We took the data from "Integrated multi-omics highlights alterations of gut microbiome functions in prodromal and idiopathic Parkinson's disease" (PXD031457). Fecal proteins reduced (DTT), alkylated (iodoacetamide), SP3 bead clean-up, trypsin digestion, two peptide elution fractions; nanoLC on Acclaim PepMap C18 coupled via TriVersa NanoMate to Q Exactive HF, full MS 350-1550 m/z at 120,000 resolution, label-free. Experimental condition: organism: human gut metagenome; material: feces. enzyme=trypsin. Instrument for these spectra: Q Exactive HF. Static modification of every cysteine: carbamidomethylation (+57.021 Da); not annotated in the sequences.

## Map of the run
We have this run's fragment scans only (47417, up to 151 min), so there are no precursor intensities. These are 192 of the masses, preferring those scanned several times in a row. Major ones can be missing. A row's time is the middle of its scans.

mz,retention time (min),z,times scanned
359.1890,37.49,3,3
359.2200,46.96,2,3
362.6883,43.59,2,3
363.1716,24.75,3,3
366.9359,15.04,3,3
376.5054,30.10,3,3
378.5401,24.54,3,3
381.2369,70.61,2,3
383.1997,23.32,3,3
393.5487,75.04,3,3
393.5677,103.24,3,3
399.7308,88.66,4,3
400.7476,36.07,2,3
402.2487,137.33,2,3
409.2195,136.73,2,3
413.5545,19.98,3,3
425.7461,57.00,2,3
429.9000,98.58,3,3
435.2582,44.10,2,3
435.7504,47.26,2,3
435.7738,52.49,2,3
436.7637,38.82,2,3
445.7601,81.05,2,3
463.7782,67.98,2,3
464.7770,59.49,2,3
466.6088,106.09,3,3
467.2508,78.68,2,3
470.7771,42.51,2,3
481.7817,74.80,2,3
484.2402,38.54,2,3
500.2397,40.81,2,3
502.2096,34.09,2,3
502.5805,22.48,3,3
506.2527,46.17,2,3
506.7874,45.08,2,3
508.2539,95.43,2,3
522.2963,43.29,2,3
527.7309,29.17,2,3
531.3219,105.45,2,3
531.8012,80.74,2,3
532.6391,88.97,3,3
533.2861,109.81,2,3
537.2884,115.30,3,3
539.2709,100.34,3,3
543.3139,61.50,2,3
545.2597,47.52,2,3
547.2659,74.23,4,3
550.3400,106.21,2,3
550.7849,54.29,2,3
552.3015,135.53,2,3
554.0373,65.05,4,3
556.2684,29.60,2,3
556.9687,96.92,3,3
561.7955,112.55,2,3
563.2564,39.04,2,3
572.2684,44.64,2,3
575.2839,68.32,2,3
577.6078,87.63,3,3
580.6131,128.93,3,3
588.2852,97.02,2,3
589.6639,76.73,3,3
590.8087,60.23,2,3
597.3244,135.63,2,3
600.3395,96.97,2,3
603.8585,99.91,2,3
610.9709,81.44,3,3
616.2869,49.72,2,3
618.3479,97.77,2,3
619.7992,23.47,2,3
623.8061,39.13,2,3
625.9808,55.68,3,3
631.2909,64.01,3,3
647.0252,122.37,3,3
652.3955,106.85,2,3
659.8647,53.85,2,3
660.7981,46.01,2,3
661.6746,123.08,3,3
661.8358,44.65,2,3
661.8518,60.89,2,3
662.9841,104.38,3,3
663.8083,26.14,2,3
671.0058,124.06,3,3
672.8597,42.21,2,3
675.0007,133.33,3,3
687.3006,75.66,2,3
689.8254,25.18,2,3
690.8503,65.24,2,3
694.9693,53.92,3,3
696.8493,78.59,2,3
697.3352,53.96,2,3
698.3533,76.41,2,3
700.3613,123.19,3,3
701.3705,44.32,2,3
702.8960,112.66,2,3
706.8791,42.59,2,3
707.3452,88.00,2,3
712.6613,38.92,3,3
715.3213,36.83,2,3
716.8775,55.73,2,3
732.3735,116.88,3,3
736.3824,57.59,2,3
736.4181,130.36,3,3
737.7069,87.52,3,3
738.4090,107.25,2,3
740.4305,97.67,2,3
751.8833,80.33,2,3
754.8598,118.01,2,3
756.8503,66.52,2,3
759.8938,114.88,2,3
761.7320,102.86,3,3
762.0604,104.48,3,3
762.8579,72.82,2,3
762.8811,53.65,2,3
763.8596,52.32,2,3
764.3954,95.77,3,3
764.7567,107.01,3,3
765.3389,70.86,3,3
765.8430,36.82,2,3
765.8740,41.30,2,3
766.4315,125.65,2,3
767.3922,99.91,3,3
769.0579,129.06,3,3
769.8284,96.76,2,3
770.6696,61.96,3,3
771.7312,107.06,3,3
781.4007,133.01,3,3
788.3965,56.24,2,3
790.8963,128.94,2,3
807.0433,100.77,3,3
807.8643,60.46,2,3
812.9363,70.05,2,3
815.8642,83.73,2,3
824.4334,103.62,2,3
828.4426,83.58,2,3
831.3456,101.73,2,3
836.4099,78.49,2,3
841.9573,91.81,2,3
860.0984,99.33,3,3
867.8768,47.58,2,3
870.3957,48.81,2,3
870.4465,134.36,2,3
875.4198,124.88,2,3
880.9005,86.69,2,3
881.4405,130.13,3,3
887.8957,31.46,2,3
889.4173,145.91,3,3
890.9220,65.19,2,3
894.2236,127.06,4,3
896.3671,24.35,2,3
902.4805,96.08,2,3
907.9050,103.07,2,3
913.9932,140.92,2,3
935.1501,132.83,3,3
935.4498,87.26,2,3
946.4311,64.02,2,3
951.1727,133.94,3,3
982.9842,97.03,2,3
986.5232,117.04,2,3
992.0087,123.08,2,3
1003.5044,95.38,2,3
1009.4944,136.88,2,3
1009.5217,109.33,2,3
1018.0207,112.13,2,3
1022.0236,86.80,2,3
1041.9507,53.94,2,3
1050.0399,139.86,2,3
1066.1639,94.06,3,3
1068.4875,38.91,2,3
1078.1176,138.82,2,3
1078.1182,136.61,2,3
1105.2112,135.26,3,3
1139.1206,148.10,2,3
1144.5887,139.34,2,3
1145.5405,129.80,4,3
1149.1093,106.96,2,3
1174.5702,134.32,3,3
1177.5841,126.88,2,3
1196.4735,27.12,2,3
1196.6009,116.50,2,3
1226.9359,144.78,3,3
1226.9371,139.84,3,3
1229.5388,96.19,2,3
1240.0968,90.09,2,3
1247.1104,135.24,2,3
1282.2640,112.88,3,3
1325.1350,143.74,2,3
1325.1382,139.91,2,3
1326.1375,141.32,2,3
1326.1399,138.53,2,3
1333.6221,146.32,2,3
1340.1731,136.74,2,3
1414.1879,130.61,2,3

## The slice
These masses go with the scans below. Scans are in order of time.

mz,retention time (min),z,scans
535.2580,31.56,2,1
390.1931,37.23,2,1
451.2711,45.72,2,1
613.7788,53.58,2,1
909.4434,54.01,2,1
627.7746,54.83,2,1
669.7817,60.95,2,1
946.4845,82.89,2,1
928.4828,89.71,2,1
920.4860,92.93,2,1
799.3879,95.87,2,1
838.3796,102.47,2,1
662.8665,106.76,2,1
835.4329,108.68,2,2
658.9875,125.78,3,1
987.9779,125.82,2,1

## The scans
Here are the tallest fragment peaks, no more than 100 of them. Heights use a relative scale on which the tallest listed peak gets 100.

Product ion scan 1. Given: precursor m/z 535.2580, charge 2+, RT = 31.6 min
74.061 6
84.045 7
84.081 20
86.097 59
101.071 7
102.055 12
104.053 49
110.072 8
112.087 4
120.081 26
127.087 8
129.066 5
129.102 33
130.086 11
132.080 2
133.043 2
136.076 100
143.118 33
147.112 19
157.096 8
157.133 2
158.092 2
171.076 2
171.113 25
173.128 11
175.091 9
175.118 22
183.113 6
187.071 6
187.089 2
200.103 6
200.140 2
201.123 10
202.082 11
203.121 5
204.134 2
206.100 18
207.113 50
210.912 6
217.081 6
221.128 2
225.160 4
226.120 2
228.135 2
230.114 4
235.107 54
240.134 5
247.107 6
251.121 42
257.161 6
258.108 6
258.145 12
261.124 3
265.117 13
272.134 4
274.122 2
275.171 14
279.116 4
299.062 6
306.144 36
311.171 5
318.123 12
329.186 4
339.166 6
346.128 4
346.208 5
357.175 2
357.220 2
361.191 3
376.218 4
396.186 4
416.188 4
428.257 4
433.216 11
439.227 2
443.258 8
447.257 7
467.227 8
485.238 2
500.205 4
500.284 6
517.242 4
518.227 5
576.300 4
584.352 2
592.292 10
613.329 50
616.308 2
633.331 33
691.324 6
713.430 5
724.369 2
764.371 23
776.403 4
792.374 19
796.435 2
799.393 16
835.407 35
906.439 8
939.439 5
Fragment assignments: 136.076 (Y immonium) | 235.107 (b2) | 207.113 (a2) | 104.053 (M immonium) | 306.144 (b3) | 835.407 (y8) | 633.331 (y6) | 764.371 (y7) | 175.118 (y1) | 433.216 (y4) | 906.439 (y9) | 74.061 (T immonium) | 416.188 (y4-NH3) | 272.134 (y2-NH3) | 112.087 (R-NH3 immonium) | 158.092 (y1-NH3) | 616.308 (y6-NH3) | 274.122 (int(AAM))
Putative peptide: YAAMVTSGNR
Estimated confidence: 99%
Alternatives: none

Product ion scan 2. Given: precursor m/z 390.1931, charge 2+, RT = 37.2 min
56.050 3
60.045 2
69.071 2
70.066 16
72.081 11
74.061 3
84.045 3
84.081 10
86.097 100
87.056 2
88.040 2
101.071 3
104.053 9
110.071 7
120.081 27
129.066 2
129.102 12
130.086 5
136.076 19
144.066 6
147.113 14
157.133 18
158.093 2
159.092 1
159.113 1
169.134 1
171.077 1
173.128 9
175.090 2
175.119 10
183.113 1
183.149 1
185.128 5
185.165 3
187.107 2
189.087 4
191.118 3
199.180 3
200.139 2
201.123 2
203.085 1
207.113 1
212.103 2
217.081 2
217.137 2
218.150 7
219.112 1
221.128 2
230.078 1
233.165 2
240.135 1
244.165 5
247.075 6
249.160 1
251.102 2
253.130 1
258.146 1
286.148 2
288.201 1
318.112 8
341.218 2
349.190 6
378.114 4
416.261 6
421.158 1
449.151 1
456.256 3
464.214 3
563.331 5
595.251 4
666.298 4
Fragment assignments: 86.097 (L/I immonium) | 157.133 (a2) | 147.113 (y1) | 129.102 (y1-H2O) | 84.081 (K-NH3 immonium) | 104.053 (M immonium) | 318.112 (int(AMD)) | 218.150 (y2) | 247.075 (int(MD)) | 349.190 (y3) | 185.128 (b2) | 130.086 (y1-NH3) | 595.251 (y5) | 378.114 (int(MDM)) | 666.298 (y6) | 464.214 (y4) | 200.139 (y2-H2O) | 88.040 (D immonium) | 201.123 (y2-NH3) | 175.090 (int(AM-CO)) | 203.085 (int(AM)) | 449.151 (int(AMDM))
Putative peptide: LAMDMAK
Estimated confidence: 99%
Alternatives: none

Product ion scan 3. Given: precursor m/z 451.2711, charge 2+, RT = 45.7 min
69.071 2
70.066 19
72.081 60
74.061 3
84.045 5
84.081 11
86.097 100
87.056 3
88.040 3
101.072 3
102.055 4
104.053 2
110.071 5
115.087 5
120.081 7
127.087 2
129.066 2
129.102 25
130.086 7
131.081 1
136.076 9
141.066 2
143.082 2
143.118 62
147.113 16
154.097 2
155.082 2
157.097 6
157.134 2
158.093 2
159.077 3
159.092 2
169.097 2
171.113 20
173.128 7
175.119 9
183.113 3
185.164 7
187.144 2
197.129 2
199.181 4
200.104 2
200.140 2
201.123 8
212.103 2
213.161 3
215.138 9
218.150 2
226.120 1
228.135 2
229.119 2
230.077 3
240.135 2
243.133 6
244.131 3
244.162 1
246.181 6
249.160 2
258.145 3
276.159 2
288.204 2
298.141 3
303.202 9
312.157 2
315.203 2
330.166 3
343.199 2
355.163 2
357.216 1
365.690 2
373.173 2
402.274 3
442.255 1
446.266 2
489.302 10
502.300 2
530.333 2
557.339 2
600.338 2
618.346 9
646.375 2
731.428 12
Fragment assignments: 86.097 (L/I immonium) | 143.118 (a2) | 72.081 (V immonium) | 129.102 (y1-H2O) | 171.113 (b2) | 147.113 (y1) | 731.428 (y7) | 84.081 (K-NH3 immonium) | 489.302 (y5) | 303.202 (y3) | 215.138 (int(LE-CO)) | 618.346 (y6) | 130.086 (y1-NH3) | 185.164 (int(VL-CO)) | 243.133 (int(LE)) | 246.181 (y2) | 157.097 (int(VG)) | 84.045 (E-H2O immonium) | 102.055 (E immonium) | 244.131 (int(SVG)) | 330.166 (int(LES)) | 213.161 (int(VL)) | 402.274 (y4) | 600.338 (y6-H2O) | 312.157 (int(LES-H2O)) | 373.173 (int(ESVG)) | 343.199 (int(SVGV)) | 226.120 (int(SVG-H2O)) | 357.216 (y7-H2O²⁺)
Putative peptide: AVLESVGVK
Estimated confidence: 98%
Alternatives: none

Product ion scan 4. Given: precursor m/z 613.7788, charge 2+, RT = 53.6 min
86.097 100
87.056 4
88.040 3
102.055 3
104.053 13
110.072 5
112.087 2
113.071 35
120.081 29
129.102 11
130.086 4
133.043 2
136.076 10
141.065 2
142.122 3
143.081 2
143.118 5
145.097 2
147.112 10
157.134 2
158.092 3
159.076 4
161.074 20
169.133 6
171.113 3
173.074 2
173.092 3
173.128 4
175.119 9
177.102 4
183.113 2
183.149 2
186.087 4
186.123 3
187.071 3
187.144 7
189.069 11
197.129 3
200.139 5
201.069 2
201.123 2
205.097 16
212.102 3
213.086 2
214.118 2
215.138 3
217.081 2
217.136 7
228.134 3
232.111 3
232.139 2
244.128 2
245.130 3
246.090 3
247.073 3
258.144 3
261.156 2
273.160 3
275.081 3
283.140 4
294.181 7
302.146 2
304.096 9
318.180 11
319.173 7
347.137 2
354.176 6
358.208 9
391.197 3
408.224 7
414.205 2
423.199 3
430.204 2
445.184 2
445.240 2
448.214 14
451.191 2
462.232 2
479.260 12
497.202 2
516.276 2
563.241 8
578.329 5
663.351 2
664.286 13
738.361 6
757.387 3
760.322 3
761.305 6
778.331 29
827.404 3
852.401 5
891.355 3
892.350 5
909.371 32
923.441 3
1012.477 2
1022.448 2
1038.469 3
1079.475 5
Fragment assignments: 86.097 (L/I immonium) | 909.371 (y8) | 120.081 (F immonium) | 778.331 (y7) | 205.097 (b2) | 448.214 (y4) | 664.286 (y6) | 104.053 (M immonium) | 318.180 (b3) | 175.119 (y1) | 563.241 (y5) | 319.173 (y3) | 217.136 (int(IM-CO)) | 761.305 (y7-NH3) | 1079.475 (y10) | 892.350 (y8-NH3) | 143.118 (int(GI-CO)) | 177.102 (a2) | 87.056 (N immonium) | 102.055 (E immonium) | 245.130 (int(IM)) | 246.090 (int(MN)) | 158.092 (y1-NH3) | 171.113 (int(GI)) | 760.322 (y7-H2O) | 88.040 (D immonium) | 891.355 (b8-NH3) | 1022.448 (y9) | 430.204 (y4-H2O) | 232.139 (y2) | 217.081 (int(TD)) | 347.137 (int(MNT)) | 112.087 (R-NH3 immonium) | 302.146 (y3-NH3)
Putative peptide: FGIMNTDESGR
Estimated confidence: 99%
Alternatives: none
Likely co-fragmented peptide: GMDANCVANFK (2+, m/z 613.77): 147.112 (y1) | 189.069 (b2) | 294.181 (y2) | 304.096 (b3) | 408.224 (y3) | 479.260 (y4) | 578.329 (y5) | 738.361 (y6) | 852.401 (y7) | 923.441 (y8) | 1038.469 (y9)

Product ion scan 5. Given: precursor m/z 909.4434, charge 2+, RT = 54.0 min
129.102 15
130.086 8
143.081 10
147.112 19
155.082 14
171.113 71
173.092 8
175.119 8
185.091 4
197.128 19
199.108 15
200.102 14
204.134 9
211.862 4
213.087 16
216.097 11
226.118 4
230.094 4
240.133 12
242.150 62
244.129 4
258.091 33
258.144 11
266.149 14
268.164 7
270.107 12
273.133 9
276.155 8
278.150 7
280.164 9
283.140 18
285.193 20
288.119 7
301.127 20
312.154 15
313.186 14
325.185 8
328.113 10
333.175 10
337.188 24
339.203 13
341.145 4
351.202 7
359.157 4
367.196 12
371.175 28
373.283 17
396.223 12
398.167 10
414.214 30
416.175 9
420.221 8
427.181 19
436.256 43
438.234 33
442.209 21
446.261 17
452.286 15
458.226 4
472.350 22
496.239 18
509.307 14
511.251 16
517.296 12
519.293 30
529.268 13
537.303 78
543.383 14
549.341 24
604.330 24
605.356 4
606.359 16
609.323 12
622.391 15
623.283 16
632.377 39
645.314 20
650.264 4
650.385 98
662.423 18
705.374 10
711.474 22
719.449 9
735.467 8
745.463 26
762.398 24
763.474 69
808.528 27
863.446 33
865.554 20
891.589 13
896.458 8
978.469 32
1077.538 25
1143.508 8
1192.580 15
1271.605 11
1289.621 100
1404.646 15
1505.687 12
Fragment assignments: 1289.621 (y13) | 171.113 (b2) | 242.150 (b3) | 863.446 (y9) | 978.469 (y10) | 1077.538 (y11) | 604.330 (y6) | 762.398 (y8) | 645.314 (y13²⁺) | 285.193 (a4) | 427.181 (int(DPDV)) | 147.112 (y1) | 446.261 (y4) | 511.251 (b6-H2O) | 1404.646 (y14) | 312.154 (int(PDV)) | 129.102 (y1-H2O) | 200.102 (int(GAA)) | 313.186 (b4) | 270.107 (int(ATD-H2O)) | 396.223 (b5-H2O) | 517.296 (y5) | 1505.687 (y15) | 1271.605 (y13-H2O) | 258.144 (y2-H2O) | 216.097 (int(SAG)) | 328.113 (int(DPD)) | 705.374 (y7) | 130.086 (y1-NH3) | 276.155 (y2) | 288.119 (int(ATD)) | 359.157 (int(AATD)) | 244.129 (int(AAT)) | 226.118 (int(AAT-H2O))
Putative peptide: LGAATDPDVDTGTSAGLEK
Estimated confidence: 99%
Alternatives: none

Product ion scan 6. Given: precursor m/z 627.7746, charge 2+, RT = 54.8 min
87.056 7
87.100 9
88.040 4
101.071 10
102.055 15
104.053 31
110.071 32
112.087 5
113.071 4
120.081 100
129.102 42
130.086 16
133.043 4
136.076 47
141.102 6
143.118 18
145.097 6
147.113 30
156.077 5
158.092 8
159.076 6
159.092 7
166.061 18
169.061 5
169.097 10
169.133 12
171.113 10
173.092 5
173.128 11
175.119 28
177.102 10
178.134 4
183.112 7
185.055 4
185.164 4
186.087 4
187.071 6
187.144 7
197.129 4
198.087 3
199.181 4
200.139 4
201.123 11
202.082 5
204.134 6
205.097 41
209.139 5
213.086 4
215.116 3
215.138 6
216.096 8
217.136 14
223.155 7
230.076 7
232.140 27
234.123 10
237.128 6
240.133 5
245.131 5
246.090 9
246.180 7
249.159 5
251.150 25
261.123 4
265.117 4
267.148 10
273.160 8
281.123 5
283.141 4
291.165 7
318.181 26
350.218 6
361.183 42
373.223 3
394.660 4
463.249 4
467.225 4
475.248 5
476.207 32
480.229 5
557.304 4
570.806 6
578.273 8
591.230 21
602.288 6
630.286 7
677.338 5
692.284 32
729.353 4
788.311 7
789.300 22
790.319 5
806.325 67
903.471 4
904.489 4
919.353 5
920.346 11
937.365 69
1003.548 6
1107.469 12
Relative to scan 4, the neutral mass is about 27.99 Da heavier. Shared peaks include scan 4's b2, b3, y1 and y2. Moved by the same mass: scan 4's y4 to 476.207, y5 to 591.230, y6 to 692.284, y7 to 806.325, y8 to 937.365.
Fragment assignments: 120.081 (F immonium) | 937.365 (y8) | 806.325 (y7) | 205.097 (b2) | 692.284 (y6) | 476.207 (y4) | 104.053 (M immonium) | 175.119 (y1) | 232.140 (y2) | 318.181 (b3) | 789.300 (y7-NH3) | 591.230 (y5) | 143.118 (int(GI-CO)) | 102.055 (E immonium) | 217.136 (int(IM-CO)) | 1107.469 (y10) | 920.346 (y8-NH3) | 171.113 (int(GI)) | 177.102 (a2) | 246.090 (int(MN)) | 158.092 (y1-NH3) | 216.096 (int(NT)) | 788.311 (y7-H2O) | 87.056 (N immonium) | 245.131 (int(IM)) | 112.087 (R-NH3 immonium) | 919.353 (y8-H2O) | 88.040 (D immonium) | 394.660 (y7-H2O²⁺) | 215.116 (y2-NH3) | 198.087 (int(NT-H2O))
Putative peptide: FGIMNTDES(+27.99)GR
Estimated confidence: 85%
Alternatives: none

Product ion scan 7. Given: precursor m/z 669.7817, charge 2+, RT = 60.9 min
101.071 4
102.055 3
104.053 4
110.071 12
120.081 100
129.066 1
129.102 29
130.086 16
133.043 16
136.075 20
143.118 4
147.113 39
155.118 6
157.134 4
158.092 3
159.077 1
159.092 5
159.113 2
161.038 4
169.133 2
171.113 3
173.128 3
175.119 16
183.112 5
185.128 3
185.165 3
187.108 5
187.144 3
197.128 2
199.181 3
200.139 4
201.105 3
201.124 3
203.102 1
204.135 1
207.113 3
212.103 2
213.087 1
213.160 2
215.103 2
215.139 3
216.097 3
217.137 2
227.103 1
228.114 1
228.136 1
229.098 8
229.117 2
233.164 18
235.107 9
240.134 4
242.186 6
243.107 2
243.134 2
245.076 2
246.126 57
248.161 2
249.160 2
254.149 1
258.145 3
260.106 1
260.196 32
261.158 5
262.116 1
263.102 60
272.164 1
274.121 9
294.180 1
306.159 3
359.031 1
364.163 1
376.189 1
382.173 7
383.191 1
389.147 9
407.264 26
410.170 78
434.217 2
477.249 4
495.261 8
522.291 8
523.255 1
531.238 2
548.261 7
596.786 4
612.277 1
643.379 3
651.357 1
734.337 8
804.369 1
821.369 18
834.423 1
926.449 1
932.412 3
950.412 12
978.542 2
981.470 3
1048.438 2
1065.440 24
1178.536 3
Fragment assignments: 246.126 (a2) | 1065.440 (y8) | 821.369 (y6) | 175.119 (y1) | 133.043 (a1) | 950.412 (y7) | 389.147 (b3) | 274.121 (b2) | 734.337 (y5) | 548.261 (y4) | 159.092 (W immonium) | 104.053 (M immonium) | 101.071 (Q immonium) | 102.055 (E immonium) | 306.159 (y2) | 158.092 (y1-NH3) | 1178.536 (y9) | 932.412 (y7-H2O) | 434.217 (y3) | 531.238 (y4-NH3)
Putative peptide: CLDESWNQMR
Estimated confidence: 99%
Alternatives: none

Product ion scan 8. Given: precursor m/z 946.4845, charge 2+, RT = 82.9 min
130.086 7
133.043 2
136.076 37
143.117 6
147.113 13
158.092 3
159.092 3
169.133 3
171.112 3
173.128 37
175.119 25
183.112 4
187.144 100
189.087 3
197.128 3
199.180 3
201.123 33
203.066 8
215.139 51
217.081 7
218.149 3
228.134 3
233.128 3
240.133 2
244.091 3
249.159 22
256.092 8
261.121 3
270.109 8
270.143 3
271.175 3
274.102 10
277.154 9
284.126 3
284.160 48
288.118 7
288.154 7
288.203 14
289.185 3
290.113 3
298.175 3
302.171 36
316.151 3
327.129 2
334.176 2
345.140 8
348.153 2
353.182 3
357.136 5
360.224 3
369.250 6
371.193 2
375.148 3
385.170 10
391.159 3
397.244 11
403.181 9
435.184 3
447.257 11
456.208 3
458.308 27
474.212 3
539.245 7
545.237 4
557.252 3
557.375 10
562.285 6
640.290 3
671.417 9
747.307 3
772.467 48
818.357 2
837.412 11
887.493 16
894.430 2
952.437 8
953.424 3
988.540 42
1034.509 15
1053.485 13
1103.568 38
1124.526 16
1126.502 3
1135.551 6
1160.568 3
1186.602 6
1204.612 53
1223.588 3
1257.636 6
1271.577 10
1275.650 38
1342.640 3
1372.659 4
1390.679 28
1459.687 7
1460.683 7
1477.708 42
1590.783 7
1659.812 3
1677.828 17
Fragment assignments: 187.144 (a2) | 1204.612 (y11) | 215.139 (b2) | 772.467 (y7) | 284.160 (b3-H2O) | 1477.708 (y14) | 988.540 (y9) | 1103.568 (y10) | 1275.650 (y12) | 173.128 (int(IS-CO)) | 302.171 (b3) | 201.123 (int(IS)) | 1390.679 (y13) | 458.308 (y4) | 175.119 (y1) | 1677.828 (y16) | 887.493 (y8) | 288.203 (y2) | 397.244 (b4-H2O) | 274.102 (int(SDA)) | 557.375 (y5) | 671.417 (y6) | 403.181 (int(SLSD)) | 203.066 (int(SD)) | 256.092 (int(SDA-H2O)) | 270.109 (int(DAT-H2O)) | 1460.683 (y14-NH3) | 217.081 (int(TD)) | 288.118 (int(DAT)) | 288.154 (int(SLS)) | 1459.687 (y14-H2O) | 1590.783 (y15) | 1186.602 (y11-H2O) | 143.117 (int(GI-CO)) | 1257.636 (y12-H2O) | 1372.659 (y13-H2O) | 183.112 (int(IS-H2O)) | 270.143 (int(SLS-H2O)) | 1659.812 (y16-H2O) | 316.151 (int(LSD)) | 197.128 (b2-H2O) | 189.087 (int(TD-CO)) | 271.175 (y2-NH3) | 375.148 (int(SDAT)) | 158.092 (y1-NH3) | 171.112 (int(GI))
Putative peptide: TISLSDATDTDTNVGIIR
Estimated confidence: 99%
Alternatives: none
Likely co-fragmented peptide: LYGSEAFATDFQDSAAAK (2+, m/z 946.44): 147.113 (y1) | 218.149 (y2) | 277.154 (b2) | 289.185 (y3) | 334.176 (b3) | 360.224 (y4) | 447.257 (y5) | 562.285 (y6) | 837.412 (y8) | 952.437 (y9) | 1053.485 (y10) | 1124.526 (y11)

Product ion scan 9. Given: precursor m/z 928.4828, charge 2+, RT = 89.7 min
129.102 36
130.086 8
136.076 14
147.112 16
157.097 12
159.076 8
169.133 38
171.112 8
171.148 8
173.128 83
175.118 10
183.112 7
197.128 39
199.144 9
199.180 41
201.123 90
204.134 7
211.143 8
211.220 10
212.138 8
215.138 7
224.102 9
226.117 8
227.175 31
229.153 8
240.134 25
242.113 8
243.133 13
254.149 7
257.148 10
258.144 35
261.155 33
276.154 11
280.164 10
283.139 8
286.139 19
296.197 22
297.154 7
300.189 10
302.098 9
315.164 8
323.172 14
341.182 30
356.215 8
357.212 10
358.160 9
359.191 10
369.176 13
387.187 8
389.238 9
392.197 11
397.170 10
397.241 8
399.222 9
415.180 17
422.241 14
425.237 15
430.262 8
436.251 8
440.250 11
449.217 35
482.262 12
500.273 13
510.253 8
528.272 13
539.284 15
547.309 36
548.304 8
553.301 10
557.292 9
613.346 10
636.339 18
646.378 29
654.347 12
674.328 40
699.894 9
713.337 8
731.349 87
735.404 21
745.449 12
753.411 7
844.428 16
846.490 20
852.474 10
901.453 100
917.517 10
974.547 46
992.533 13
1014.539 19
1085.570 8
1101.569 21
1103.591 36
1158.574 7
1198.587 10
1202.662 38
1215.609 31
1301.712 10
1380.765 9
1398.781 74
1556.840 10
Fragment assignments: 199.180 (a2) | 129.102 (y1-H2O) | 261.155 (y3) | 1215.609 (y13) | 227.175 (b2) | 1101.569 (y12) | 147.112 (y1) | 1198.587 (y13-NH3) | 130.086 (y1-NH3) | 356.215 (b3) | 510.253 (b5-H2O) | 204.134 (y2)
Putative peptide: LLEDGINAIGLGPQGM(+15.99)GGK
Estimated confidence: 85%
Alternatives: none

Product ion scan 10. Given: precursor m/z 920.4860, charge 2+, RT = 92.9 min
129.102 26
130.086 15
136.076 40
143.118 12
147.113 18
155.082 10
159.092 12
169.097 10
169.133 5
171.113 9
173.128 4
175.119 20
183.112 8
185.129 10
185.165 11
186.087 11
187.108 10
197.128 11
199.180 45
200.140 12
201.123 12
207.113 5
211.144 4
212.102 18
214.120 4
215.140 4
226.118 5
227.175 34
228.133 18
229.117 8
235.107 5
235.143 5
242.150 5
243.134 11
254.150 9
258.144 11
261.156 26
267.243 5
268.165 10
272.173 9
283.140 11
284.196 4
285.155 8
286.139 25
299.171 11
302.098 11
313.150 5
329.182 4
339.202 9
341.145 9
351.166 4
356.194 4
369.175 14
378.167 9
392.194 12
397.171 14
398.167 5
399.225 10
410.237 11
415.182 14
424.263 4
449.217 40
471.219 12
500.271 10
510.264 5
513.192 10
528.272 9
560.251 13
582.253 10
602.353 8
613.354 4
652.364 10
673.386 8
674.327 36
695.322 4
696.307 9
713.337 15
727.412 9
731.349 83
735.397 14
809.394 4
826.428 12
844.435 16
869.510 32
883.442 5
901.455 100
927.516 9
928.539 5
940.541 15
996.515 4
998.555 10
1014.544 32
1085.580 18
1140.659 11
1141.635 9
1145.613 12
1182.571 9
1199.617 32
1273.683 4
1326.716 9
Compared with scan 9, this peptide measures about 15.99 Da lighter. Recurring here: scan 9's b2, y1 and y3. Moved by the same mass: scan 9's y12 to 1085.580, y13 to 1199.617.
Fragment assignments: 901.455 (y10) | 731.349 (y8) | 199.180 (a2) | 449.217 (y5) | 674.327 (y7) | 227.175 (b2) | 1199.617 (y13) | 1014.544 (y11) | 261.156 (y3) | 129.102 (y1-H2O) | 286.139 (int(DGI)) | 1085.580 (y12) | 228.133 (int(IN)) | 147.113 (y1) | 844.435 (y9) | 130.086 (y1-NH3) | 415.182 (int(LEDG)) | 560.251 (y6-NH3) | 826.428 (b8) | 143.118 (int(GI-CO)) | 392.194 (y4) | 200.140 (int(IN-CO)) | 299.171 (int(INA)) | 283.140 (int(GPQ)) | 243.134 (int(LE)) | 302.098 (int(EDG)) | 186.087 (int(NA)) | 187.108 (y2-NH3) | 155.082 (int(GP)) | 500.271 (a5) | 185.129 (int(AI)) | 268.165 (int(LGP)) | 171.113 (int(GI)) | 528.272 (b5) | 285.155 (int(GIN)) | 242.150 (int(AIG)) | 226.118 (int(PQ)) | 284.196 (int(IGL)) | 215.140 (int(LE-CO)) | 356.194 (int(GINA))
Putative peptide: LLEDGINAIGLGPQGMGGK
Estimated confidence: 99%
Alternatives: none

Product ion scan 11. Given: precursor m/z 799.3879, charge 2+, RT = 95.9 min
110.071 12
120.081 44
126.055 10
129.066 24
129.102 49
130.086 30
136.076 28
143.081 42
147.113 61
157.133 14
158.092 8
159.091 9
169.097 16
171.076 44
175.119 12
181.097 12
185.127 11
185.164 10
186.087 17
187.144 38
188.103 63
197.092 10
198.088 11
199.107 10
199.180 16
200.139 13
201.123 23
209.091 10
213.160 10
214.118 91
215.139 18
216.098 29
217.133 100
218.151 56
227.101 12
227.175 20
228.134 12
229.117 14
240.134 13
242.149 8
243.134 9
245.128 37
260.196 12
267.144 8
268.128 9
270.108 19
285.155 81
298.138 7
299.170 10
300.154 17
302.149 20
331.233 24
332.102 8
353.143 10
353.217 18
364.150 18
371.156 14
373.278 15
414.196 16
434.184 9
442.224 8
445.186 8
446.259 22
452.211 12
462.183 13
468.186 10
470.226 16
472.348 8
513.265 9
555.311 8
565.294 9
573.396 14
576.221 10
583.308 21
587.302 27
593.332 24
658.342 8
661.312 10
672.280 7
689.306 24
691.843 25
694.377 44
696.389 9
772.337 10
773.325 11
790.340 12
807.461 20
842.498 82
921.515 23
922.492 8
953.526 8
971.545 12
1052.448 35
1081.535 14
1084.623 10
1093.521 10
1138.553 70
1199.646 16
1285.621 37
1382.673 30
Fragment assignments: 285.155 (a3) | 1138.553 (y10) | 188.103 (a2) | 147.113 (y1) | 218.151 (y2) | 129.102 (y1-H2O) | 694.377 (y6) | 120.081 (F immonium) | 1285.621 (y11) | 1382.673 (y12) | 130.086 (y1-NH3) | 216.098 (b2) | 691.843 (y12²⁺) | 593.332 (y5) | 331.233 (y3) | 689.306 (int(PFGCNL)) | 921.515 (y8) | 201.123 (y2-NH3) | 446.259 (y4) | 807.461 (y7) | 302.149 (int(PFG)) | 364.150 (int(TFD)) | 300.154 (int(DIA)) | 1081.535 (y9) | 462.183 (int(PFGC)) | 200.139 (y2-H2O) | 198.088 (b2-H2O) | 576.221 (int(PFGCN)) | 445.186 (int(GCNL)) | 332.102 (int(GCN))
Putative peptide: NTPFGCNLTFDIAK
Estimated confidence: 99%
Alternatives: none

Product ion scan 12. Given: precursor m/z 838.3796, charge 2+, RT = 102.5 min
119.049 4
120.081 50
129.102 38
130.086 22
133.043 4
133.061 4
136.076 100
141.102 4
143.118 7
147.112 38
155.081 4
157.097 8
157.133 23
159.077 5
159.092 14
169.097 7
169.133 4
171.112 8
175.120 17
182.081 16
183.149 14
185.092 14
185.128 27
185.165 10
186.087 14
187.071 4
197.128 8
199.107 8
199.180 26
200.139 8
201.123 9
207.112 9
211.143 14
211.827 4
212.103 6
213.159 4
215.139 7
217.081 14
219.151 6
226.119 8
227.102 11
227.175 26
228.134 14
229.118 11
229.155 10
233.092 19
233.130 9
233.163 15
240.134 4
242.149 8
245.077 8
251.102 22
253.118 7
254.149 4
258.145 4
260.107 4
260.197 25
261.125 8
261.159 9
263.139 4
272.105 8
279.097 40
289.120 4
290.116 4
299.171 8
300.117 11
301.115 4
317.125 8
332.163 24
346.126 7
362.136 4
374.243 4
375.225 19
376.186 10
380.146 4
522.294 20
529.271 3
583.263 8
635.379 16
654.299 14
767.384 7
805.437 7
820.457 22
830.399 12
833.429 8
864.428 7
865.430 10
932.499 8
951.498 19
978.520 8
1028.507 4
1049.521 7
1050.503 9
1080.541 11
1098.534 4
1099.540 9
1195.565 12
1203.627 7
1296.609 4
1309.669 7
Fragment assignments: 136.076 (Y immonium) | 120.081 (F immonium) | 279.097 (b2) | 129.102 (y1-H2O) | 147.112 (y1) | 260.197 (y2) | 820.457 (y7) | 130.086 (y1-NH3) | 251.102 (a2) | 522.294 (y4) | 951.498 (y8) | 375.225 (y3) | 635.379 (y5) | 1195.565 (y10) | 1080.541 (y9) | 376.186 (int(LFD)) | 299.171 (int(GQL)) | 346.126 (int(TDE)) | 362.136 (b3-H2O) | 380.146 (b3) | 1296.609 (y11)
Putative peptide: YDTTDEMGQLFDLK
Estimated confidence: 99%
Alternatives: none

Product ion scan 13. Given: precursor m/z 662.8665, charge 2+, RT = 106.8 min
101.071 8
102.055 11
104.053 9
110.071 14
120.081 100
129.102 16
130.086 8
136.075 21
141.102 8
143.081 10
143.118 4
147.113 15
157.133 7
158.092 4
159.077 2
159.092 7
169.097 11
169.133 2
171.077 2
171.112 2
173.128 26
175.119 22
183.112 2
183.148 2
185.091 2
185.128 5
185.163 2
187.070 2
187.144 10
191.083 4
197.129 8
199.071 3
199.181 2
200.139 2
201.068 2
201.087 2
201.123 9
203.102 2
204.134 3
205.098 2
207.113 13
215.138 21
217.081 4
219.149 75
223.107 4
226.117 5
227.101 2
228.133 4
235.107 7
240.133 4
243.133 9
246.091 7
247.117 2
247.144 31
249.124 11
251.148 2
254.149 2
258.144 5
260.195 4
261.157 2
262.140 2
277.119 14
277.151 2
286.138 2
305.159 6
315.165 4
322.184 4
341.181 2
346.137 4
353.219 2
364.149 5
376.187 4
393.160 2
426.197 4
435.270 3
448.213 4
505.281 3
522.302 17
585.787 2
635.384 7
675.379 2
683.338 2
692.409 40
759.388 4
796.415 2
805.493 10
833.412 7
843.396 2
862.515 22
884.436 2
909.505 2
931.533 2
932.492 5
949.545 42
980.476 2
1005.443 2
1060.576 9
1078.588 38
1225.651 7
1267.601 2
Fragment assignments: 120.081 (F immonium) | 219.149 (a2) | 949.545 (y9) | 692.409 (y6) | 1078.588 (y10) | 247.144 (b2) | 173.128 (int(IS-CO)) | 175.119 (y1) | 862.515 (y8) | 522.302 (y4) | 277.119 (int(FE)) | 102.055 (E immonium) | 249.124 (int(FE-CO)) | 805.493 (y7) | 201.123 (int(IS)) | 1060.576 (y10-H2O) | 635.384 (y5) | 1225.651 (y11) | 305.159 (y2-NH3) | 364.149 (int(FES)) | 258.144 (int(SGL)) | 315.165 (int(SGLG)) | 143.118 (int(GL-CO)) | 217.081 (int(ES)) | 346.137 (int(FES-H2O)) | 158.092 (y1-NH3) | 240.133 (int(SGL-H2O)) | 376.187 (b3) | 322.184 (y2) | 228.133 (int(GLG)) | 199.071 (int(ES-H2O)) | 435.270 (y3) | 505.281 (y4-NH3) | 171.112 (int(GL)) | 675.379 (y6-NH3) | 261.157 (int(IF)) | 183.112 (int(IS-H2O)) | 931.533 (y9-H2O)
Putative peptide: VFESGLGISIFR
Estimated confidence: 99%
Alternatives: none

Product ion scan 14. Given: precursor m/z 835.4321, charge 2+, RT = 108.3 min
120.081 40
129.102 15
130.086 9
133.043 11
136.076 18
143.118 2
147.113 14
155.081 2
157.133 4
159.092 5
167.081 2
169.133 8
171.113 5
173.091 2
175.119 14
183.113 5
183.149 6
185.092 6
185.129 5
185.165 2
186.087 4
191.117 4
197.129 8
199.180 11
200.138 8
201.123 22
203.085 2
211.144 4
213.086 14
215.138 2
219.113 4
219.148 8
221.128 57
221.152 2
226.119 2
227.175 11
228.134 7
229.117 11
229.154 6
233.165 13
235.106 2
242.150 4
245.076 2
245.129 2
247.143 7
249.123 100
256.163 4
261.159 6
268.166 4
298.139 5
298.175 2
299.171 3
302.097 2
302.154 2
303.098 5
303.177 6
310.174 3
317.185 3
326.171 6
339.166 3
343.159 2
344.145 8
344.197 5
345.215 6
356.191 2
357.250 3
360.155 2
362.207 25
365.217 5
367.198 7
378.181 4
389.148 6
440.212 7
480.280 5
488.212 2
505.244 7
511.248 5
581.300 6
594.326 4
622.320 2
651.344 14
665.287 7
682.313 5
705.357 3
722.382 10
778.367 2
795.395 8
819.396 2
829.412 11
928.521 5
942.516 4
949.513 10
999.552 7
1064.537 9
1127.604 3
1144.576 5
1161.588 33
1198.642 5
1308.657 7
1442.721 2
Fragment assignments: 249.123 (b2) | 221.128 (a2) | 120.081 (F immonium) | 1161.588 (y11) | 362.207 (b3) | 201.123 (int(DI-CO)) | 136.076 (Y immonium) | 129.102 (y1-H2O) | 651.344 (y6) | 213.086 (int(PD)) | 147.113 (y1) | 233.165 (int(FI-CO)) | 229.117 (int(DI)) | 949.513 (y9) | 722.382 (y7) | 130.086 (y1-NH3) | 1064.537 (y10) | 200.138 (int(IN-CO)) | 367.198 (y3) | 228.134 (int(IN)) | 1308.657 (y12) | 440.212 (int(PDIN)) | 326.171 (int(PDI)) | 581.300 (y11²⁺) | 185.092 (int(PD-CO)) | 261.159 (int(FI)) | 171.113 (int(IG)) | 480.280 (y4) | 344.197 (b3-H2O) | 511.248 (int(PDINA)) | 594.326 (y5) | 186.087 (int(NA)) | 310.174 (y2) | 299.171 (int(INA)) | 705.357 (y7-NH3) | 343.159 (int(DIN)) | 360.155 (int(FPD)) | 819.396 (y8-NH3) | 356.191 (int(INAG)) | 245.129 (int(FP)) | 143.118 (int(IG-CO))
Putative peptide: TFIFPDINAGNIGYK
Estimated confidence: 99%
Alternatives: none

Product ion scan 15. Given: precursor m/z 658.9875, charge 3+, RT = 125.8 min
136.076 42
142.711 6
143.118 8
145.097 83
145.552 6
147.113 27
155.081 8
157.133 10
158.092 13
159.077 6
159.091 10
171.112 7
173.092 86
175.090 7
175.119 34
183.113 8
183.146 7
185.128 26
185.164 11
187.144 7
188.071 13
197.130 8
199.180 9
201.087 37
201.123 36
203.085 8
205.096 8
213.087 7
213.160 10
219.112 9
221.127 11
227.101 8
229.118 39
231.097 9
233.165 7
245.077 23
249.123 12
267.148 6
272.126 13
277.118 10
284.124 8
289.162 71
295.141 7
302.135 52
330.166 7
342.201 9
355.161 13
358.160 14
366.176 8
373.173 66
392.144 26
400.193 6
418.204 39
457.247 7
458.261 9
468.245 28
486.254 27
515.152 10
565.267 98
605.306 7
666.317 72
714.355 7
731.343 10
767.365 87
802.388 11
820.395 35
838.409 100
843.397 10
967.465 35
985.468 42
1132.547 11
Fragment assignments: 838.409 (y8) | 565.267 (y5) | 767.365 (y7) | 173.092 (b2) | 145.097 (a2) | 666.317 (y6) | 289.162 (y3) | 373.173 (b4) | 302.135 (b3) | 985.468 (y9) | 418.204 (y4) | 229.118 (int(LD)) | 201.087 (int(AE)) | 201.123 (int(LD-CO)) | 967.465 (y9-H2O) | 820.395 (y8-H2O) | 175.119 (y1) | 468.245 (b5-H2O) | 486.254 (b5) | 185.128 (int(AI)) | 392.144 (int(DEF)) | 245.077 (int(DE)) | 358.160 (int(LDE)) | 355.161 (b4-H2O) | 158.092 (y1-NH3) | 249.123 (int(TF)) | 221.127 (int(TF-CO)) | 1132.547 (y10) | 157.133 (int(AI-CO)) | 843.397 (b8) | 277.118 (int(EF)) | 219.112 (int(FA)) | 458.261 (a5) | 342.201 (int(ILD)) | 284.124 (b3-H2O) | 155.081 (b2-H2O) | 295.141 (int(FF)) | 714.355 (b7) | 267.148 (int(FF-CO)) | 400.193 (y4-H2O)
Putative peptide: TAEAILDEFFATTFEGGR
Estimated confidence: 99%
Alternatives: none

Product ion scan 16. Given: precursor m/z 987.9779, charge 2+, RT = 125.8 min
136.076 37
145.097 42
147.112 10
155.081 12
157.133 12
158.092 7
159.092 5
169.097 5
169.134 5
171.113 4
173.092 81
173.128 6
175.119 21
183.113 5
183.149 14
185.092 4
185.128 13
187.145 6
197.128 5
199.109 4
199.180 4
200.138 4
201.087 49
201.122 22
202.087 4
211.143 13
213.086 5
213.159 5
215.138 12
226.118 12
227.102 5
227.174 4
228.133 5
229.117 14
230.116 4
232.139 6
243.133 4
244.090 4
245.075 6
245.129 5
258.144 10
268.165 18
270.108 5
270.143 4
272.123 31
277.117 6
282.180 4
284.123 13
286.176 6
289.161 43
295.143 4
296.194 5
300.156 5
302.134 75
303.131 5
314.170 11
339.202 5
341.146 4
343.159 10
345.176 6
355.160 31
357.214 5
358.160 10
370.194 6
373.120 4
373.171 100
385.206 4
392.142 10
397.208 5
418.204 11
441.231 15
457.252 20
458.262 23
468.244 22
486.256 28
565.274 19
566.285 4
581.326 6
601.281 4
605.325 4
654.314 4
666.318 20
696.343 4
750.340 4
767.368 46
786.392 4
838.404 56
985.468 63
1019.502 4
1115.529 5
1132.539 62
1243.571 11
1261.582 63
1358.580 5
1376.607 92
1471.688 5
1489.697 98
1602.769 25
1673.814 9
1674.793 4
Same neutral mass as scan 15, at another charge and at about the same time. Shared peaks include that scan's y3, y4, y5, y6, y7, y8, y9 and y10.
Fragment assignments: 373.171 (b4) | 1489.697 (y13) | 1376.607 (y12) | 173.092 (b2) | 302.134 (b3) | 985.468 (y9) | 1261.582 (y11) | 1132.539 (y10) | 838.404 (y8) | 201.087 (int(AE)) | 767.368 (y7) | 289.161 (y3) | 145.097 (a2) | 272.123 (int(AEA)) | 355.160 (b4-H2O) | 486.256 (b5) | 1602.769 (y14) | 458.262 (a5) | 468.244 (b5-H2O) | 201.122 (int(LD-CO)) | 175.119 (y1) | 666.318 (y6) | 565.274 (y5) | 229.117 (int(LD)) | 284.123 (b3-H2O) | 185.128 (int(AI)) | 157.133 (int(AI-CO)) | 155.081 (b2-H2O) | 1243.571 (y11-H2O) | 314.170 (int(EAI)) | 418.204 (y4) | 358.160 (int(LDE)) | 392.142 (int(DEF)) | 1673.814 (y15) | 158.092 (y1-NH3) | 245.075 (int(DE)) | 345.176 (a4) | 581.326 (b6-H2O) | 232.139 (y2) | 277.117 (int(EF)) | 1471.688 (y13-H2O) | 295.143 (int(FF)) | 227.174 (int(IL)) | 199.180 (int(IL-CO)) | 385.206 (int(AEAI)) | 750.340 (y7-NH3)
Putative peptide: TAEAILDEFFATTFEGGR
Estimated confidence: 99%
Alternatives: none

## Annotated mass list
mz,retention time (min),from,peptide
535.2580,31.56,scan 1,YAAMVTSGNR
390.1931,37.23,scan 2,LAMDMAK
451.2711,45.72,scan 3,AVLESVGVK
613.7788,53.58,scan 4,FGIMNTDESGR
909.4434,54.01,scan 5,LGAATDPDVDTGTSAGLEK
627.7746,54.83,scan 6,FGIMNTDES(+27.99)GR
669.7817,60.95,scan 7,CLDESWNQMR
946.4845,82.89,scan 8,TISLSDATDTDTNVGIIR
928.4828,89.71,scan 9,LLEDGINAIGLGPQGM(+15.99)GGK
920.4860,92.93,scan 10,LLEDGINAIGLGPQGMGGK
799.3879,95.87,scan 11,NTPFGCNLTFDIAK
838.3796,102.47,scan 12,YDTTDEMGQLFDLK
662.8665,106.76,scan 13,VFESGLGISIFR
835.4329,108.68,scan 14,TFIFPDINAGNIGYK
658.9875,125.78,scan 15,TAEAILDEFFATTFEGGR
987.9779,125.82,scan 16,TAEAILDEFFATTFEGGR